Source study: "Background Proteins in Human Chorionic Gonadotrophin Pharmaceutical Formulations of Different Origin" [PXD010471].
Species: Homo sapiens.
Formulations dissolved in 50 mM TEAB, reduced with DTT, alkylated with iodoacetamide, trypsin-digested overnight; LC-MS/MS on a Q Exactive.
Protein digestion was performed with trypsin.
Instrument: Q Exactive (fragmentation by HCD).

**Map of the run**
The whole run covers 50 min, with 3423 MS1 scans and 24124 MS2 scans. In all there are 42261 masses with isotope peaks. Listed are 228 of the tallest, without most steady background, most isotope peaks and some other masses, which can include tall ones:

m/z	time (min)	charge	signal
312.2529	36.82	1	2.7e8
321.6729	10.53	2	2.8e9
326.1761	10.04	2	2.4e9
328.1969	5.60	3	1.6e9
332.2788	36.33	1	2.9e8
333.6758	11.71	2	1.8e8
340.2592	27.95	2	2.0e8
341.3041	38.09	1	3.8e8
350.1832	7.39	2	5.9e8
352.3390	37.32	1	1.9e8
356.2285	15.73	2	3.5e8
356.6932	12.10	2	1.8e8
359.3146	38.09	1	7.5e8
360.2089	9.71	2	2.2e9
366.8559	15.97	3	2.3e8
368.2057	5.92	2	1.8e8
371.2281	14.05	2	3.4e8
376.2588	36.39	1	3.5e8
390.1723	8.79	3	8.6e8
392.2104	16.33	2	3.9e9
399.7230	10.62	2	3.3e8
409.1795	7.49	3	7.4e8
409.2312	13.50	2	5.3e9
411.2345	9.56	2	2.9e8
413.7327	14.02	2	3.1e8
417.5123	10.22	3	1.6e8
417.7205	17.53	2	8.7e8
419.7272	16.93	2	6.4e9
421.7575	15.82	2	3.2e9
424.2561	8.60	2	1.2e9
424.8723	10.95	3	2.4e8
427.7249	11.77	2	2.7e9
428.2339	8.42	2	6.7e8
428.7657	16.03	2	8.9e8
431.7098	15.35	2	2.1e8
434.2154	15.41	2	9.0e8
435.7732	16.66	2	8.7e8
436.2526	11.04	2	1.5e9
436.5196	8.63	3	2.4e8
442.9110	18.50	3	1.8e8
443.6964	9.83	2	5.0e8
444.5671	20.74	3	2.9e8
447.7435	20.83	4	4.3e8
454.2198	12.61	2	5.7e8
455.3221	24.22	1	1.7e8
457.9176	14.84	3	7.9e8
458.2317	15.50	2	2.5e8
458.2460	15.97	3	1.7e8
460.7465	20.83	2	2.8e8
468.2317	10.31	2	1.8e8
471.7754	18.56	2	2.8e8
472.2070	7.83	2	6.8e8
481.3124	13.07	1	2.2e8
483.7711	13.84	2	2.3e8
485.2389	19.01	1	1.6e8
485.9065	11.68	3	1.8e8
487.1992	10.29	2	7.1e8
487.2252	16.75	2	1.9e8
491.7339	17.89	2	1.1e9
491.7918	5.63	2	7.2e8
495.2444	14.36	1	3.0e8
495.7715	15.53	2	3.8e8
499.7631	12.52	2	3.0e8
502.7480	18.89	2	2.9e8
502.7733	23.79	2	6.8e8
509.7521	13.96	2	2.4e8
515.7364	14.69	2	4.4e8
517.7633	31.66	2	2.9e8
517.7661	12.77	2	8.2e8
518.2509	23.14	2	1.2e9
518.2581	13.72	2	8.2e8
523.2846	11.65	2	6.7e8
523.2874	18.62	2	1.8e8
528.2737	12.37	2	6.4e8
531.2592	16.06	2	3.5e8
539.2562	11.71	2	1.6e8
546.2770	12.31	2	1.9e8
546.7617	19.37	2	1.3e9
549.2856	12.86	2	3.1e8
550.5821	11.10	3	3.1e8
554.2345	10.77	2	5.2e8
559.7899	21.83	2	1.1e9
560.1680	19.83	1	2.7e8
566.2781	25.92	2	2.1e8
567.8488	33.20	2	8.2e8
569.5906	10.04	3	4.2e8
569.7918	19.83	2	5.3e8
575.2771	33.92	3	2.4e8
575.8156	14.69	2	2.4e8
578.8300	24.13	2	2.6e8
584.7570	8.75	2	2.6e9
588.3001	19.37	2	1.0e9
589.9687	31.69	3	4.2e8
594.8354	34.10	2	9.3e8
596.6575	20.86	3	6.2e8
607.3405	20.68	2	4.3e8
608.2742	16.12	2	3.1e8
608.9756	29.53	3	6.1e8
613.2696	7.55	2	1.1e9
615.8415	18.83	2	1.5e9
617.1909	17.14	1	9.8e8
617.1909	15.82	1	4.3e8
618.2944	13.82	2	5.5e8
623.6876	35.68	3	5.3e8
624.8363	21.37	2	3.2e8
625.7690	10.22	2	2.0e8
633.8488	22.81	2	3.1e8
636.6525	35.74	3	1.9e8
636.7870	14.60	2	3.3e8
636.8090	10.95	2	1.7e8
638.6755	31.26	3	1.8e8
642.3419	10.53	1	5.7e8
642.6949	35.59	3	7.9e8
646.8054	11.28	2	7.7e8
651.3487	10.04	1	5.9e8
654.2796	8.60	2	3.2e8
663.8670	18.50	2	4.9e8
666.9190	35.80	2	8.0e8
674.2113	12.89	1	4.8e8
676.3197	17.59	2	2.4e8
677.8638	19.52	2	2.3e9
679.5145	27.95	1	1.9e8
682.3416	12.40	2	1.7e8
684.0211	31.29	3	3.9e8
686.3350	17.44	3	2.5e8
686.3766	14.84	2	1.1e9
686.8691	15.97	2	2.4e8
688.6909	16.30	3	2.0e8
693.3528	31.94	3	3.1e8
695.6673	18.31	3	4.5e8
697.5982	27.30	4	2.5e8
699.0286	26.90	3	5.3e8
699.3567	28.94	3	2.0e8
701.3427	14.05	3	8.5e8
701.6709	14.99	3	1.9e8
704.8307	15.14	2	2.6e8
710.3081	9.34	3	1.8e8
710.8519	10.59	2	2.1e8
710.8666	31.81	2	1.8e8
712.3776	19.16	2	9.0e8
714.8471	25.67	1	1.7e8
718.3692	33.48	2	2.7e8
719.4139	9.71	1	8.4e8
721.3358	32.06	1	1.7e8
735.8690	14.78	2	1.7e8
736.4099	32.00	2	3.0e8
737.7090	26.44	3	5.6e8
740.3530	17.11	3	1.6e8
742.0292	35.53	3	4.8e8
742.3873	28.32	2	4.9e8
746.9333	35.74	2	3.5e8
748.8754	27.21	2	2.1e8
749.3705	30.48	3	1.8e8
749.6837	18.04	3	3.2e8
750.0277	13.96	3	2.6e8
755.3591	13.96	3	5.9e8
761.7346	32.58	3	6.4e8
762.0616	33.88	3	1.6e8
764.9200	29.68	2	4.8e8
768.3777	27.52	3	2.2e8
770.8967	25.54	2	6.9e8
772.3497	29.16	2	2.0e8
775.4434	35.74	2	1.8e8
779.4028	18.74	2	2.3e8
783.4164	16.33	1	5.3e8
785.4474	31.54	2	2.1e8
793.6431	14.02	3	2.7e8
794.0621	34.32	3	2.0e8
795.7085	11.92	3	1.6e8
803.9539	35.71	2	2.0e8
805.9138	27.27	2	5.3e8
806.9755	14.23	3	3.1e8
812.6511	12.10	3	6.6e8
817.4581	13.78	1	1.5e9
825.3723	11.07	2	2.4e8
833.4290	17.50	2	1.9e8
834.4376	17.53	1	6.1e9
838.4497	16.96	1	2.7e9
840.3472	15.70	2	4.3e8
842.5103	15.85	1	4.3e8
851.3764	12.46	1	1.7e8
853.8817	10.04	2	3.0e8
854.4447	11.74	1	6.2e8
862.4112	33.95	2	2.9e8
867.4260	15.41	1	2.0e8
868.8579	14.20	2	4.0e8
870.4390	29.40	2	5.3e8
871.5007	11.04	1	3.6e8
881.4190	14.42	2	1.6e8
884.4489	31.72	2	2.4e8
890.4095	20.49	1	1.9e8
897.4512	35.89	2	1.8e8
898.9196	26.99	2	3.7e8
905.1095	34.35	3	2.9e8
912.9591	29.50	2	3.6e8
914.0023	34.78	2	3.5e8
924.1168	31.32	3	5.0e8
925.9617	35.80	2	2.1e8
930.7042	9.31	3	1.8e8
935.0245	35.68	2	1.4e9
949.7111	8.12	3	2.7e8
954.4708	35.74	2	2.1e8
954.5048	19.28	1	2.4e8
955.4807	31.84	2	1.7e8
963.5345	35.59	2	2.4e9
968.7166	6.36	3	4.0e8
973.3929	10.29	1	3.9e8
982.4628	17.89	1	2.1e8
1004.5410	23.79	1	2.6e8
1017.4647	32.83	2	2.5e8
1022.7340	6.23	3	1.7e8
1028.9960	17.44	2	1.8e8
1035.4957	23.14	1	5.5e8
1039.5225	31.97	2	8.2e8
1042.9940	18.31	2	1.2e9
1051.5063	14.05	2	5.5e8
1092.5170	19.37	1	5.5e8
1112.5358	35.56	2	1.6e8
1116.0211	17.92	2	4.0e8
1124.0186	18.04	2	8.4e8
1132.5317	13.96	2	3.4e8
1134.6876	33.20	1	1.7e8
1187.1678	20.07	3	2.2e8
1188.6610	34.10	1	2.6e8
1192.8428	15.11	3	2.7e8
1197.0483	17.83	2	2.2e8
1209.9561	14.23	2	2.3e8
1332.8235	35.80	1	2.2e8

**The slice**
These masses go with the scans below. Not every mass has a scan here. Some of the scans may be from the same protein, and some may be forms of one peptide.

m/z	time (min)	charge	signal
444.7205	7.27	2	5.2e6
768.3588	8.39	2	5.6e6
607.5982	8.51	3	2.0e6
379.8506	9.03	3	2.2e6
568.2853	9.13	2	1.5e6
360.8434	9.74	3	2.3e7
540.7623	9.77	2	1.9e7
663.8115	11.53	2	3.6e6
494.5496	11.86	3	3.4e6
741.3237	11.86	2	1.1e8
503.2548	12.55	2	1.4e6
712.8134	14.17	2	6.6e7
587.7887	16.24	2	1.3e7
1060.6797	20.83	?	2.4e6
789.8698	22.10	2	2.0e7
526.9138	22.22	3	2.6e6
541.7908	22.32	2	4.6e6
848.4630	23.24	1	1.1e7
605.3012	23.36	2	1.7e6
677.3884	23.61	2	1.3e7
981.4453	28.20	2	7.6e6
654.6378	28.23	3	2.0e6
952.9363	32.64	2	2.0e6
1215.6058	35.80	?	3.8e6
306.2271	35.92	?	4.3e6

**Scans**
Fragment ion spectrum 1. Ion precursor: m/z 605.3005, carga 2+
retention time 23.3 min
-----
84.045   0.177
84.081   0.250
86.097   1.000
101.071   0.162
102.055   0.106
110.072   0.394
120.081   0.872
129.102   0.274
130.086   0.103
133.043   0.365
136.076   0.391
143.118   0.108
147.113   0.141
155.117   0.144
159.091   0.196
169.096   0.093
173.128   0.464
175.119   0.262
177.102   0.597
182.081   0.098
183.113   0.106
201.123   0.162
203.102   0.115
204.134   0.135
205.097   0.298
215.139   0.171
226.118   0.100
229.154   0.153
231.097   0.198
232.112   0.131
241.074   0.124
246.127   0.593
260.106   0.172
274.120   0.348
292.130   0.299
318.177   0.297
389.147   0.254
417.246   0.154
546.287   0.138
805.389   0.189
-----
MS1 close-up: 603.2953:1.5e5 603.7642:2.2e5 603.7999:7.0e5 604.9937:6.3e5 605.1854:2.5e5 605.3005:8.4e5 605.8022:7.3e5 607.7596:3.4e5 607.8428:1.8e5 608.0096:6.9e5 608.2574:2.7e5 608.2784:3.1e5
Match: GFSIC(+57.02)VEVNGK
Match confidence: 99%
Assignments: 84.045 is immonium E-H2O, 84.081 is immonium K-NH3, 86.097 is immonium L/I, 102.055 is immonium E, 120.081 is immonium F, 129.102 is y1-H2O, 130.086 is y1-NH3, 133.043 is immonium C(cam), 147.113 is y1, 173.128 is int(SI-CO), 177.102 is a2, 183.113 is int(SI-H2O), 201.123 is int(SI), 204.134 is y2, 205.097 is b2, 232.112 is int(C(+57.02)V-CO), 260.106 is int(C(+57.02)V), 274.120 is b3-H2O, 292.130 is b3, 318.177 is y3, 389.147 is int(C(+57.02)VE), 417.246 is y4, 546.287 is y5, 805.389 is y7

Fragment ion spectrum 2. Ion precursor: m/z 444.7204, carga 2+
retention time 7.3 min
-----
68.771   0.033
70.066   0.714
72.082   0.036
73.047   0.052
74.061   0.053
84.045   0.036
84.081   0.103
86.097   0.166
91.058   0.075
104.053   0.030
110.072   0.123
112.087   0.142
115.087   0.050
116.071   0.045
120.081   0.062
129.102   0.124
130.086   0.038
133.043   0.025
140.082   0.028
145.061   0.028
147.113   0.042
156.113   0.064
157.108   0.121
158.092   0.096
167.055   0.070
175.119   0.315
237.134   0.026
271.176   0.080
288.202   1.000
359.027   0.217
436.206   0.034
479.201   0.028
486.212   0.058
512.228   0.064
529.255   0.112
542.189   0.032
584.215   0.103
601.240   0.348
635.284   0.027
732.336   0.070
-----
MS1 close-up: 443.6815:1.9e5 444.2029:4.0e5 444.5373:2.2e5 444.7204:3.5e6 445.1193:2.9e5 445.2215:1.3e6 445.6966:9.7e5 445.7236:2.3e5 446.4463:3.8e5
Match: RPCEDLR
Match confidence: 99%
Assignments: 70.066 is immonium P, 84.045 is immonium E-H2O, 86.097 is immonium L/I, 112.087 is immonium R-NH3, 157.108 is y1-H2O, 158.092 is y1-NH3, 175.119 is y1, 237.134 is b2-NH3, 271.176 is y2-NH3, 288.202 is y2, 436.206 is precursor-NH3 2+, 486.212 is b4, 584.215 is b5-NH3, 601.240 is b5, 635.284 is y5, 732.336 is y6

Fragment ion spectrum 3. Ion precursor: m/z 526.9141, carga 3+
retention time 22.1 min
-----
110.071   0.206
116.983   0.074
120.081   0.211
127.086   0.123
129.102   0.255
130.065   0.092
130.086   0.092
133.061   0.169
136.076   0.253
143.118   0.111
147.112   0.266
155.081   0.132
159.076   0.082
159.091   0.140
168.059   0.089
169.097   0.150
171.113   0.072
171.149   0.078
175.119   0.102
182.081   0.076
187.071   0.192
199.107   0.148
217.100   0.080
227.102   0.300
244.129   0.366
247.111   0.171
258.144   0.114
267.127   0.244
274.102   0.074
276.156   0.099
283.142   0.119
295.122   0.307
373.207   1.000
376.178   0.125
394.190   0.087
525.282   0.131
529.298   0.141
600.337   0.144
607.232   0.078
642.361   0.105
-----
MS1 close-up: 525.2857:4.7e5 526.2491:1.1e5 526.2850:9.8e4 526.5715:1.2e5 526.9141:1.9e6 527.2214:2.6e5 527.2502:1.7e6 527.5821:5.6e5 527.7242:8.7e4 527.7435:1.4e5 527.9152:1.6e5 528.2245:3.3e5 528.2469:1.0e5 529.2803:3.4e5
Match: PWC(+57.02)YVSGEAGVPEK
Match confidence: 90%
Assignments: 129.102 is y1-H2O, 130.086 is y1-NH3, 136.076 is immonium Y, 147.112 is y1, 159.091 is immonium W, 244.129 is int(VSG), 258.144 is y2-H2O, 274.102 is int(SGE), 276.156 is y2, 373.207 is y3, 529.298 is y5, 600.337 is y6, 607.232 is b4

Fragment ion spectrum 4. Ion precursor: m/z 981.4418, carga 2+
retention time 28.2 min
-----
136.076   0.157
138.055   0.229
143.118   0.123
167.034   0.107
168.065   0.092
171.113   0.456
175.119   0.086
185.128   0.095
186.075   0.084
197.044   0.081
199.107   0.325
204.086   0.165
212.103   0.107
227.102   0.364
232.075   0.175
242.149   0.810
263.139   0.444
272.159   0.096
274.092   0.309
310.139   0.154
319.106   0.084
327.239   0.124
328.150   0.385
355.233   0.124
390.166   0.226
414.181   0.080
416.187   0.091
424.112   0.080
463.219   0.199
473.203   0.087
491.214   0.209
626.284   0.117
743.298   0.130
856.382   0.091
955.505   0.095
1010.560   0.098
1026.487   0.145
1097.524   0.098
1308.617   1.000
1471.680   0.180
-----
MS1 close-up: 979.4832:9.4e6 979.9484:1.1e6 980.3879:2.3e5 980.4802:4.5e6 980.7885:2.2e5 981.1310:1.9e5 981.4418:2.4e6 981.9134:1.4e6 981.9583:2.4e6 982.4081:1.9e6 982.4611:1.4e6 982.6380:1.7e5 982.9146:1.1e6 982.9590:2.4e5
Match: TPEYYPNAGLIMNYC(+57.02)R
Match confidence: 99%
Assignments: 136.076 is immonium Y, 171.113 is a2, 175.119 is y1, 199.107 is b2, 212.103 is int(PN), 227.102 is int(PE), 242.149 is int(AGL), 310.139 is b3-H2O, 328.150 is b3, 355.233 is int(AGLI), 390.166 is int(PEY), 463.219 is a4, 473.203 is b4-H2O, 491.214 is b4, 743.298 is y5, 856.382 is y6, 1026.487 is y8, 1097.524 is y9, 1308.617 is y11, 1471.680 is y12

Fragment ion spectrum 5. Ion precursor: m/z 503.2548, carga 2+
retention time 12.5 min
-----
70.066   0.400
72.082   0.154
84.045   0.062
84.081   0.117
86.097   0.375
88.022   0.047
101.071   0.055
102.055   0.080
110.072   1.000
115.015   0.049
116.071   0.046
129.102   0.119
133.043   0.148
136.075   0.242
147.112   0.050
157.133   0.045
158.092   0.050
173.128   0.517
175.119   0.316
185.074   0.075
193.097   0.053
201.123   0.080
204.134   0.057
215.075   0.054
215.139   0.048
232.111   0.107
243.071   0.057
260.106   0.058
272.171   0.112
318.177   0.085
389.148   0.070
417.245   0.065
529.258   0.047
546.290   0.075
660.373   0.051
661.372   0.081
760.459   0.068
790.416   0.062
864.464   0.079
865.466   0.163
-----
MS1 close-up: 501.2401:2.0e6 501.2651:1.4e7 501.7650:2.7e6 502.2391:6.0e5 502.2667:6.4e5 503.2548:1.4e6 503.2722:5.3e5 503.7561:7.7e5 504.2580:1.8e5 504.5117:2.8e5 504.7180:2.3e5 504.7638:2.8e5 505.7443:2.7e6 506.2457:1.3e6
Relative to scan 1, this peptide measures about 204.09 Da lighter. Shared peaks include scan 1's y1, y2, y3, y4 and y5.
Match: SIC(+57.02)VEVNGK
Match confidence: 90%
Assignments: 72.082 is immonium V, 84.045 is immonium E-H2O, 84.081 is immonium K-NH3, 86.097 is immonium L/I, 102.055 is immonium E, 129.102 is y1-H2O, 133.043 is immonium C(cam), 147.112 is y1, 173.128 is a2, 201.123 is b2, 204.134 is y2, 318.177 is y3, 389.148 is int(C(+57.02)VE), 417.245 is y4, 529.258 is y5-NH3, 546.290 is y5

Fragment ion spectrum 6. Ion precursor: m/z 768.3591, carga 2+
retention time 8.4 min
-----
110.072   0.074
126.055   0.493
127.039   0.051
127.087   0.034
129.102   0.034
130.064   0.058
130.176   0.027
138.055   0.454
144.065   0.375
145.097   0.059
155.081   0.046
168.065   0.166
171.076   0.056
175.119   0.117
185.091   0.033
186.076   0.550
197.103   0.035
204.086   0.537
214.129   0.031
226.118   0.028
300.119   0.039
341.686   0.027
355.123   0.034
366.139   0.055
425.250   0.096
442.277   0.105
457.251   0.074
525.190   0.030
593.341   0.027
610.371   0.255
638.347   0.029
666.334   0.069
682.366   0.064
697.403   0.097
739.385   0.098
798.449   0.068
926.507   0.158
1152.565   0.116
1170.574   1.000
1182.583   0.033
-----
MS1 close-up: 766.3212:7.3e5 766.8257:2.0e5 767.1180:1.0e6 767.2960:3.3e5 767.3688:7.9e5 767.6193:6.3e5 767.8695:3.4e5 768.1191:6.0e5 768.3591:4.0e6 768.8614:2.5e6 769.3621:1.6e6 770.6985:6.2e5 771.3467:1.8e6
Match: EDQTSPAPGLR and O-linked sugar of composition HexNAc1Hex1 (+365.132 Da), position not fixed by the fragments
Match confidence: 90%
Assignments: 127.087 is int(PG-CO), 138.055 is oxonium HexNAc fragment, 144.065 is oxonium HexNAc fragment, 155.081 is int(PG), 168.065 is oxonium HexNAc-2H2O, 175.119 is y1, 185.091 is int(SP), 186.076 is oxonium HexNAc-H2O, 204.086 is oxonium HexNAc, 226.118 is int(APG), 355.123 is b3-H2O, 366.139 is oxonium HexHexNAc, 425.250 is y4-NH3, 442.277 is y4, 593.341 is y6-NH3, 610.371 is y6, 697.403 is y7, 798.449 is y8, 926.507 is y9, 1170.574 is Y0

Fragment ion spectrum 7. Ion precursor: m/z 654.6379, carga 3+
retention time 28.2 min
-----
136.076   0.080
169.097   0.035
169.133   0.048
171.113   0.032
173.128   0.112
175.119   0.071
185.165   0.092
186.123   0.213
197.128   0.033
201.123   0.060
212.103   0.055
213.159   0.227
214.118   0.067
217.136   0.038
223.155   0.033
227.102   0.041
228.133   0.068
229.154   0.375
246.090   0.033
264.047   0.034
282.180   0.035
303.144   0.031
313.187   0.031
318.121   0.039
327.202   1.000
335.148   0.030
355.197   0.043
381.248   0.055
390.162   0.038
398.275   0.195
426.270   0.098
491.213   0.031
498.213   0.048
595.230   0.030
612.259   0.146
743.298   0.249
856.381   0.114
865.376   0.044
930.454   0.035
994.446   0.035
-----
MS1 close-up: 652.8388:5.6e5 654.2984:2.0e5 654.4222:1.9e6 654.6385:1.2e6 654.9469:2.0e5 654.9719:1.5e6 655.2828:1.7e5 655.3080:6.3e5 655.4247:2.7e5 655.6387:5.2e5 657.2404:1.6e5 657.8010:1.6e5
The same neutral mass as scan 4, at another charge and at about the same time. Shared peaks include scan 4's b4, y1, y5 and y6.
Match: TPEYYPNAGLIMNYC(+57.02)R
Match confidence: 99%
Assignments: 136.076 is immonium Y, 171.113 is a2, 175.119 is y1, 318.121 is y2-NH3, 335.148 is y2, 491.213 is b4, 498.213 is y3, 595.230 is y4-NH3, 612.259 is y4, 743.298 is y5, 856.381 is y6, 865.376 is b7

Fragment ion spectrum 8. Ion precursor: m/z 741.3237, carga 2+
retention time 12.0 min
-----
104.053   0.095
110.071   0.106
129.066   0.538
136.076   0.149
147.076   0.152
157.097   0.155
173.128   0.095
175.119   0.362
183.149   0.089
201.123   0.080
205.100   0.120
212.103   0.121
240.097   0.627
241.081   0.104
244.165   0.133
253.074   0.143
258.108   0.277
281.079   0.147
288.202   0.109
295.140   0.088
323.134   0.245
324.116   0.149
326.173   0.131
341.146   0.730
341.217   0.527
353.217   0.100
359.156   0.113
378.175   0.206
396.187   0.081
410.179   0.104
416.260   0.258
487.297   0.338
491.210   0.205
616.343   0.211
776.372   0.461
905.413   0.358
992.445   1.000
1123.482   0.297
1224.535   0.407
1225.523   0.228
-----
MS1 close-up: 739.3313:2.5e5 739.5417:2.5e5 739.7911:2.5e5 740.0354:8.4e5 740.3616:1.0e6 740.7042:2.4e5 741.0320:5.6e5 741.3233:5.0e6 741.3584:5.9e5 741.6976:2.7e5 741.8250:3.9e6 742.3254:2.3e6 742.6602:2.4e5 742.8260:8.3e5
Match: EQTMSEC(+57.02)EAGALR
Match confidence: 99%
Assignments: 104.053 is immonium M, 129.066 is int(AG), 175.119 is y1, 240.097 is b2-H2O, 241.081 is b2-NH3, 258.108 is b2, 288.202 is y2, 341.146 is b3-H2O, 359.156 is b3, 416.260 is y4, 487.297 is y5, 616.343 is y6, 776.372 is y7, 905.413 is y8, 992.445 is y9, 1123.482 is y10, 1224.535 is y11

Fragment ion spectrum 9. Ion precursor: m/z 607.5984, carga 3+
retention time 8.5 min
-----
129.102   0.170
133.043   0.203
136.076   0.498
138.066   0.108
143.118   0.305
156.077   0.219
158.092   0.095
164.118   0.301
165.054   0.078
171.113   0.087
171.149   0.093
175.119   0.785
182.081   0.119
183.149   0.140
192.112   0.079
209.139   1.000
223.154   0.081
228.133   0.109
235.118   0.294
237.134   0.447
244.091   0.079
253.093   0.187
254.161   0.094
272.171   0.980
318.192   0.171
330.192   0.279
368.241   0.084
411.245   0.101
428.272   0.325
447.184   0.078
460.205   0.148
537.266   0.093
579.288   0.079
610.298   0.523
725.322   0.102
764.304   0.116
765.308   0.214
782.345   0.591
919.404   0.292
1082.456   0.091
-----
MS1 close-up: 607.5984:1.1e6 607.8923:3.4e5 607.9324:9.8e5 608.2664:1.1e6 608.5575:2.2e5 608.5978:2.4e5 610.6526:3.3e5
Match: HVVQDC(+57.02)YHGDGQSYR
Match confidence: 99%
Assignments: 133.043 is immonium C(cam), 136.076 is immonium Y, 158.092 is y1-NH3, 175.119 is y1, 209.139 is a2, 228.133 is int(VQ), 237.134 is b2, 244.091 is int(QD), 318.192 is b3-H2O, 460.205 is y8 2+, 579.288 is b5, 610.298 is y5, 725.322 is y6, 765.308 is y7-NH3, 782.345 is y7, 919.404 is y8, 1082.456 is y9

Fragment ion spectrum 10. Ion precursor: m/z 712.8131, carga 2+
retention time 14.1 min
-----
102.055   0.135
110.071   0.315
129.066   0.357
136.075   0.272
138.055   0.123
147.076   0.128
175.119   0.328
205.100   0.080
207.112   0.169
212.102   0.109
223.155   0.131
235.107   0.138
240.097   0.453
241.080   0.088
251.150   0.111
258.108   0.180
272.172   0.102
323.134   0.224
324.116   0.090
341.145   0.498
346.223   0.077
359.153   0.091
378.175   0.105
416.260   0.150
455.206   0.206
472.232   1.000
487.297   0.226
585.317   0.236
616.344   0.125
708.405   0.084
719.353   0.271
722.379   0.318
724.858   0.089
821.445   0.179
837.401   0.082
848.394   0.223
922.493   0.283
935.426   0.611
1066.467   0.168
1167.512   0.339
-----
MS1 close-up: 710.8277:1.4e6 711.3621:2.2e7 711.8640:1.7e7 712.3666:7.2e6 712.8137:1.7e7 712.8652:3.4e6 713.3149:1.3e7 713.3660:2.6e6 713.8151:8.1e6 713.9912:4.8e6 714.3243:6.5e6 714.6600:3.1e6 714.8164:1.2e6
Against scan 8, this peptide measures about 57.02 Da lighter. The peaks in common include that scan's b2, b3, y1, y4, y5 and y6. Shifted by that mass: scan 8's y7 to 719.353, y8 to 848.394, y9 to 935.426, y10 to 1066.467, y11 to 1167.512.
Match: EQTMSECEAGALR
Match confidence: 99%
Assignments: 102.055 is a1, 129.066 is int(AG), 175.119 is y1, 240.097 is b2-H2O, 241.080 is b2-NH3, 258.108 is b2, 341.145 is b3-H2O, 359.153 is b3, 416.260 is y4, 487.297 is y5, 616.344 is y6, 719.353 is y7, 848.394 is y8, 935.426 is y9, 1066.467 is y10, 1167.512 is y11

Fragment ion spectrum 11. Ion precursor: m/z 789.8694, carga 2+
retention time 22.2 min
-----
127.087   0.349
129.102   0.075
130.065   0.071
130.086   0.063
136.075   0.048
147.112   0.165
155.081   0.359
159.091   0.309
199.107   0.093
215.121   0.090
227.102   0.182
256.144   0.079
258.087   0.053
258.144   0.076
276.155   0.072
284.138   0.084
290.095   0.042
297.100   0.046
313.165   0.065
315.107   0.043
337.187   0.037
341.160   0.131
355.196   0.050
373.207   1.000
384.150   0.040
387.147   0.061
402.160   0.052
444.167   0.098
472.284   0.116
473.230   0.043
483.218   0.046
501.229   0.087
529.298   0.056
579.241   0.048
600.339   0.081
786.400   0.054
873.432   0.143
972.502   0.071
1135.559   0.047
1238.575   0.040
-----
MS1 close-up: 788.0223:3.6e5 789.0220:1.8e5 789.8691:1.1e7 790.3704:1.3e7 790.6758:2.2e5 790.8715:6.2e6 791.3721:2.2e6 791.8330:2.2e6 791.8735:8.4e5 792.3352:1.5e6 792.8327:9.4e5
The same neutral mass as scan 3, in a different charge state and at about the same time. A modification may sit on another residue here, which would move the fragments between the two sites. The peaks in common include that scan's y1, y2, y3, y5 and y6.
Match: GPWCYVSGEAGVPEK
Match confidence: 99%
Assignments: 127.087 is a2, 129.102 is y1-H2O, 130.086 is y1-NH3, 136.075 is immonium Y, 147.112 is y1, 155.081 is b2, 159.091 is immonium W, 199.107 is int(PE-CO), 227.102 is int(PE), 256.144 is int(PW-CO), 258.144 is y2-H2O, 276.155 is y2, 284.138 is int(PW), 290.095 is int(WC), 313.165 is a3, 341.160 is b3, 355.196 is y3-H2O, 373.207 is y3, 387.147 is int(PWC), 444.167 is b4, 529.298 is y5, 600.339 is y6, 786.400 is y8, 873.432 is y9, 972.502 is y10, 1135.559 is y11, 1238.575 is y12

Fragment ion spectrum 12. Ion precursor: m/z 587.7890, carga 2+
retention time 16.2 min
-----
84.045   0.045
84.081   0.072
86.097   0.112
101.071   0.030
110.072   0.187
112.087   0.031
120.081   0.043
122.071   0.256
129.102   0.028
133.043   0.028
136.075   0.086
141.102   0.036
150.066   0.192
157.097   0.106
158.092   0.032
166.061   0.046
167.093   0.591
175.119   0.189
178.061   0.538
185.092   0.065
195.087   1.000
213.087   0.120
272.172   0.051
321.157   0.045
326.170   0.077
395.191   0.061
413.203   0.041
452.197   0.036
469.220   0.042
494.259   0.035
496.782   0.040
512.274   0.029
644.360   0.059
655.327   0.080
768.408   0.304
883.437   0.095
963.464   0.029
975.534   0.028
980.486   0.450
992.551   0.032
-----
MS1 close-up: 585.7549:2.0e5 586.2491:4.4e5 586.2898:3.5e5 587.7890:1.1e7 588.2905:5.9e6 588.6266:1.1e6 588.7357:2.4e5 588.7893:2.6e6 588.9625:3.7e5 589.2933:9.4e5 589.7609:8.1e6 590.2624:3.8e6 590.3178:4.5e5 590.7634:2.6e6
Match: GHPDLSVMYR
Match confidence: 99%
Assignments: 86.097 is immonium L/I, 110.072 is immonium H, 112.087 is immonium R-NH3, 136.075 is immonium Y, 158.092 is y1-NH3, 167.093 is a2, 175.119 is y1, 185.092 is int(PD-CO), 195.087 is b2, 213.087 is int(PD), 321.157 is y2-NH3, 326.170 is int(PDL), 413.203 is int(PDLS), 452.197 is y3-NH3, 469.220 is y3, 512.274 is int(PDLSV), 655.327 is y5, 768.408 is y6, 883.437 is y7, 963.464 is y8-NH3, 980.486 is y8

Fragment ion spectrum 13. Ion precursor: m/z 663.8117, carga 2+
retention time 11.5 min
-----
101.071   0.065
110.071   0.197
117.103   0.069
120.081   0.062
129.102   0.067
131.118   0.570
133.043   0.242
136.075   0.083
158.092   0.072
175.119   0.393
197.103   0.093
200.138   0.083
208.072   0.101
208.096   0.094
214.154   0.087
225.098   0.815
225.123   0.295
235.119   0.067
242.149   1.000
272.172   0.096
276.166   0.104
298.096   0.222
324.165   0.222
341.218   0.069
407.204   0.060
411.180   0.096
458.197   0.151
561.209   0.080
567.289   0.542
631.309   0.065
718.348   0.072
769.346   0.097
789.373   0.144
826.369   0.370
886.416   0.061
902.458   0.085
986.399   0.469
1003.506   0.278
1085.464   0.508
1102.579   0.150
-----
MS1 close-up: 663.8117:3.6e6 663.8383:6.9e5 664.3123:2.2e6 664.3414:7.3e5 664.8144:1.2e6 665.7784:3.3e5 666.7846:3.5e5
Match: LQVC(+57.02)GSDGATYR
Match confidence: 99%
Assignments: 101.071 is immonium Q, 133.043 is immonium C(cam), 136.075 is immonium Y, 158.092 is y1-NH3, 175.119 is y1, 214.154 is a2, 225.123 is b2-NH3, 242.149 is b2, 341.218 is b3, 567.289 is y5, 769.346 is y7, 826.369 is y8, 986.399 is y9, 1085.464 is y10

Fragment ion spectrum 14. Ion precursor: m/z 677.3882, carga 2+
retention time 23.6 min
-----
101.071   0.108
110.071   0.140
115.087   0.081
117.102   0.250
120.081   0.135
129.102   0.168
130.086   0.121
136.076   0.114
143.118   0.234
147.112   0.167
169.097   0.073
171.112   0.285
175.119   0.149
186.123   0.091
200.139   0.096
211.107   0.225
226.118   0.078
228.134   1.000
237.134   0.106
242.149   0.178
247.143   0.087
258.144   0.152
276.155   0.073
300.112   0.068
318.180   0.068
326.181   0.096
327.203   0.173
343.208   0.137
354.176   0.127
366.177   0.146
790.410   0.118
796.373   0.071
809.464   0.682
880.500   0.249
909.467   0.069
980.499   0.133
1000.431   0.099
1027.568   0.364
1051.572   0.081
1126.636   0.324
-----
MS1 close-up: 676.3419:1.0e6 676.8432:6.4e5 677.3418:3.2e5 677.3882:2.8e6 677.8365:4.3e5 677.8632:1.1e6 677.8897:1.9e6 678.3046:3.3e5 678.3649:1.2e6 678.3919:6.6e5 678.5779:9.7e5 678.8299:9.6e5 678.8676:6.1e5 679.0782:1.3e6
Match: VQVFAPANALPAR
Match confidence: 99%
Assignments: 101.071 is immonium Q, 120.081 is immonium F, 169.097 is int(AP), 175.119 is y1, 200.139 is a2, 211.107 is b2-NH3, 228.134 is b2, 247.143 is int(VF), 318.180 is int(VFA), 326.181 is y3-NH3, 327.203 is b3, 343.208 is y3, 354.176 is int(APAN), 809.464 is y8, 880.500 is y9, 1027.568 is y10, 1126.636 is y11

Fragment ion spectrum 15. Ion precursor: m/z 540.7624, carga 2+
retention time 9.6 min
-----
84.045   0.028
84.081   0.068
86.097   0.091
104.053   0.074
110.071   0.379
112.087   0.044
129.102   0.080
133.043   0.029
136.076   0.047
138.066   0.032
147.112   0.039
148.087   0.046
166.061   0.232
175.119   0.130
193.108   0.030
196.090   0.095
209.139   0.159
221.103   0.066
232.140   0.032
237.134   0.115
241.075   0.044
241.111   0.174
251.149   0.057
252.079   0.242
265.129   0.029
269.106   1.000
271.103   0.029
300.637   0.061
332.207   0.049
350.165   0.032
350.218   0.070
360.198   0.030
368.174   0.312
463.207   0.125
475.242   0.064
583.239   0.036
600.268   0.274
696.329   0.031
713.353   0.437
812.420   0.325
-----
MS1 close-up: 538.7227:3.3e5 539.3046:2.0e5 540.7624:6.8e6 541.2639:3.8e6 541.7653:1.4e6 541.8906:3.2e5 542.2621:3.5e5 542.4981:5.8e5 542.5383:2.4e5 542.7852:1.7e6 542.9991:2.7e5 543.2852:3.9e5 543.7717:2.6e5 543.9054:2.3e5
Match: MHVLHCQGR
Match confidence: 99%
Assignments: 84.045 is immonium Q-NH3, 86.097 is immonium L/I, 104.053 is immonium M, 110.071 is immonium H, 112.087 is immonium R-NH3, 175.119 is y1, 209.139 is int(HV-CO), 232.140 is y2, 237.134 is int(HV), 241.075 is int(HC), 241.111 is a2, 251.149 is int(LH), 269.106 is b2, 300.637 is y5 2+, 350.165 is b3-H2O, 350.218 is int(HVL), 360.198 is y3, 368.174 is b3, 463.207 is y4, 475.242 is y8 2+, 583.239 is y5-NH3, 600.268 is y5, 696.329 is y6-NH3, 713.353 is y6, 812.420 is y7

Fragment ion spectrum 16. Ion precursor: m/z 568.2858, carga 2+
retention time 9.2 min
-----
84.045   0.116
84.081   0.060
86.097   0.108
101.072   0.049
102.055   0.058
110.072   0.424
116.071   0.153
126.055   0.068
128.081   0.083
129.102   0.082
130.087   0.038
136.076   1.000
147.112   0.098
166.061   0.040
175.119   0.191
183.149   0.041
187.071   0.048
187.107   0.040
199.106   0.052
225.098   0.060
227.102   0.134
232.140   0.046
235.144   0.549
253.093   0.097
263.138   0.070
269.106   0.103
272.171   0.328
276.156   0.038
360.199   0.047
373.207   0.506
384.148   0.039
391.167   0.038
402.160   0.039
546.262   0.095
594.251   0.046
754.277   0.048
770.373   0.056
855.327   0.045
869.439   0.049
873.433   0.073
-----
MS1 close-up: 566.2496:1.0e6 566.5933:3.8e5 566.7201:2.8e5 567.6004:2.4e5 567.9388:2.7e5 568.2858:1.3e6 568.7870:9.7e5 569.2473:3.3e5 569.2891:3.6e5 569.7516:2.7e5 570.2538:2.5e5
Match: YVSGEAGVPEK
Match confidence: 50%
Assignments: 84.045 is immonium E-H2O, 84.081 is immonium K-NH3, 102.055 is immonium E, 129.102 is y1-H2O, 130.087 is y1-NH3, 136.076 is immonium Y, 147.112 is y1, 187.071 is int(GE), 187.107 is int(VS), 199.106 is int(PE-CO), 227.102 is int(PE), 235.144 is a2, 263.138 is b2, 276.156 is y2, 373.207 is y3, 873.433 is y9

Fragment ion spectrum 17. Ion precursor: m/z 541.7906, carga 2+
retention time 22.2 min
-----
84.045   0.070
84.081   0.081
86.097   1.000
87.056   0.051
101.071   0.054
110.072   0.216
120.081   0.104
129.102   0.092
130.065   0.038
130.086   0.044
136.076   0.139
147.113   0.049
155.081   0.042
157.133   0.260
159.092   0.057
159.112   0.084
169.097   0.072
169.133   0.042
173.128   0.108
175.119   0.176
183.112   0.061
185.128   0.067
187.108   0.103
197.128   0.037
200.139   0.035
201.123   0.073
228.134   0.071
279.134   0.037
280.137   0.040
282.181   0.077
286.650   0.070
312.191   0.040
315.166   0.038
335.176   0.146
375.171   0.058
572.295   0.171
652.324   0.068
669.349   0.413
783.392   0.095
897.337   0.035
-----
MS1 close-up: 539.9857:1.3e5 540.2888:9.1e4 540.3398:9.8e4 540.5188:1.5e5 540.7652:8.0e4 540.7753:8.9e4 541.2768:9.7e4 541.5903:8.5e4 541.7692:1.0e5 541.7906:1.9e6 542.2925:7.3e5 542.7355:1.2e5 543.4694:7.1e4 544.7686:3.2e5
Match: VSLNPPWNR
Match confidence: 99%
Assignments: 86.097 is immonium L/I, 87.056 is immonium N, 159.092 is immonium W, 159.112 is a2, 169.097 is b2-H2O, 173.128 is int(SL-CO), 175.119 is y1, 183.112 is int(SL-H2O), 187.108 is b2, 200.139 is int(LN-CO), 201.123 is int(SL), 228.134 is int(LN), 282.181 is b3-H2O, 286.650 is y4 2+, 315.166 is int(SLN), 335.176 is y5 2+, 572.295 is y4, 652.324 is y5-NH3, 669.349 is y5, 783.392 is y6

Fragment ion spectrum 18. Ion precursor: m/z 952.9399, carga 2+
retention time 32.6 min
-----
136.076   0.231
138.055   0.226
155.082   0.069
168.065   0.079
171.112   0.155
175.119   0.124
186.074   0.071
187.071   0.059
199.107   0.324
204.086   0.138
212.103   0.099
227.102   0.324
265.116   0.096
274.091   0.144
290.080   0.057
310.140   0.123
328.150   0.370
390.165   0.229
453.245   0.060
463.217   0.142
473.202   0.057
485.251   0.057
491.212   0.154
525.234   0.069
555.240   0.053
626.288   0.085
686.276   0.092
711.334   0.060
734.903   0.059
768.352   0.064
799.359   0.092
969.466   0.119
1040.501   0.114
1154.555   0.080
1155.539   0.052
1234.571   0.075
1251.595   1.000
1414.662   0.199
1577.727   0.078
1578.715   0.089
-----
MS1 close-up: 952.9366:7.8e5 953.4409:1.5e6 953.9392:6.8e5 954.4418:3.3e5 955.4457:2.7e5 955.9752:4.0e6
Against scan 4, this peptide measures about 57.00 Da lighter. The peaks in common include scan 4's b2, b3, b4 and y1. Shifted by that mass: scan 4's y6 to 799.359, y8 to 969.466, y9 to 1040.501, y11 to 1251.595, y12 to 1414.662.
Match: TPEYYPNAGLIMNYCR
Match confidence: 99%
Assignments: 136.076 is immonium Y, 171.112 is a2, 175.119 is y1, 199.107 is b2, 212.103 is int(PN), 227.102 is int(PE), 310.140 is b3-H2O, 328.150 is b3, 390.165 is int(PEY), 453.245 is int(PNAGL), 463.217 is a4, 473.202 is b4-H2O, 491.212 is b4, 555.240 is y4, 686.276 is y5, 799.359 is y6, 969.466 is y8, 1040.501 is y9, 1154.555 is y10, 1234.571 is y11-NH3, 1251.595 is y11, 1414.662 is y12, 1577.727 is y13

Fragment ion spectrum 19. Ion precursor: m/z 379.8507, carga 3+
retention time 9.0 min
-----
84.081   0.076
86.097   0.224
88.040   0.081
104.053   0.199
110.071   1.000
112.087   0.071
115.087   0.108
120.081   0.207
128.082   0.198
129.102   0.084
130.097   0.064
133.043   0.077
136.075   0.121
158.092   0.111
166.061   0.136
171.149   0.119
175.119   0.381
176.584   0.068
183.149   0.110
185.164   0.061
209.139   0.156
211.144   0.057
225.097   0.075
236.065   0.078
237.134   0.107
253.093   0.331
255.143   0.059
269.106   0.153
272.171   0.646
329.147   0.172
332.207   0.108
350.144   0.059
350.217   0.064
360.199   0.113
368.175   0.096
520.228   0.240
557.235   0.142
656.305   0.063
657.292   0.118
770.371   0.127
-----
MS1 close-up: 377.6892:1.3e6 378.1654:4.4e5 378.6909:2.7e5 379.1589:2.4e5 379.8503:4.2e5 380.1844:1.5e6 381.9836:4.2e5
Against scan 15, this peptide measures about 57.02 Da heavier. Recurring here: scan 15's b2, b3, y1 and y3. Moved by the same mass, divided by the ion's charge: scan 15's y4 to 520.228, y5 to 657.292, y5 2+ to 329.147, y6 to 770.371.
Match: MHVLHC(+57.02)QGR
Match confidence: 99%
Assignments: 86.097 is immonium L/I, 104.053 is immonium M, 110.071 is immonium H, 112.087 is immonium R-NH3, 133.043 is immonium C(cam), 158.092 is y1-NH3, 175.119 is y1, 209.139 is int(HV-CO), 237.134 is int(HV), 269.106 is b2, 329.147 is y5 2+, 350.217 is int(HVL), 360.199 is y3, 368.175 is b3, 520.228 is y4, 657.292 is y5, 770.371 is y6

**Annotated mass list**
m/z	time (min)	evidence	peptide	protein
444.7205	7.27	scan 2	RPCEDLR	PIK3IP1
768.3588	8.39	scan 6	EDQTSPAPGLR with O-linked sugar of composition HexNAc1Hex1 (+365.132 Da) (unlocalised)	PIK3IP1
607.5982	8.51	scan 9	HVVQDC(+57.02)YHGDGQSYR	LPA
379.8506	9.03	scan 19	MHVLHC(+57.02)QGR	C7
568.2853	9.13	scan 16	YVSGEAGVPEK (only a guess)	PIK3IP1, if the peptide is right
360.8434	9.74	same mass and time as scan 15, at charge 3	MHVLHCQGR	C7
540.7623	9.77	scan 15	MHVLHCQGR	C7
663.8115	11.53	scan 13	LQVC(+57.02)GSDGATYR	FSTL3
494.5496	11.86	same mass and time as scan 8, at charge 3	EQTMSEC(+57.02)EAGALR	C7
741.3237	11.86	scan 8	EQTMSEC(+57.02)EAGALR	C7
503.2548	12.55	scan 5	SIC(+57.02)VEVNGK	C7
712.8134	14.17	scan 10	EQTMSECEAGALR	C7
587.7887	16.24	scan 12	GHPDLSVMYR	FSTL3
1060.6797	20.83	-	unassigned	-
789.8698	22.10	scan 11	GPWCYVSGEAGVPEK	PIK3IP1
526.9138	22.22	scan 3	PWC(+57.02)YVSGEAGVPEK	PIK3IP1
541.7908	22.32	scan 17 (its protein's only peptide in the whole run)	VSLNPPWNR	FCER1A (rests on one peptide)
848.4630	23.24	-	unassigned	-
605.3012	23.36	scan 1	GFSIC(+57.02)VEVNGK	C7
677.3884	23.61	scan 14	VQVFAPANALPAR	PIK3IP1
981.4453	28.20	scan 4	TPEYYPNAGLIMNYC(+57.02)R	LPA
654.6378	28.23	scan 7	TPEYYPNAGLIMNYC(+57.02)R	LPA
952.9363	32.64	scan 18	TPEYYPNAGLIMNYCR	LPA
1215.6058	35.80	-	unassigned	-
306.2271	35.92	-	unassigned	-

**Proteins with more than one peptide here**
- Scans 1, 5, 8, 10, 15 and 19: 4 peptides of Complement component C7 (C7, P10643). These scans cover residues 745-753 and 801-824 of its 843 residues.
- Scans 2, 3, 6, 11 and 14: 5 peptides of Phosphoinositide-3-kinase-interacting protein 1 (PIK3IP1, Q96FE7). These scans cover residues 35-45, 79-100 and 128-140 of its 263 residues. Scan 16 may belong here too.
- Scans 4, 7, 9 and 18: 2 peptides of Apolipoprotein(a) (LPA, P08519). These scans cover residues 23-37 and 177-192 of its 2040 residues.
- Scans 12 and 13: 2 peptides of Follistatin-related protein 3 (FSTL3, O95633). These scans cover residues 132-143 and 155-164 of its 263 residues.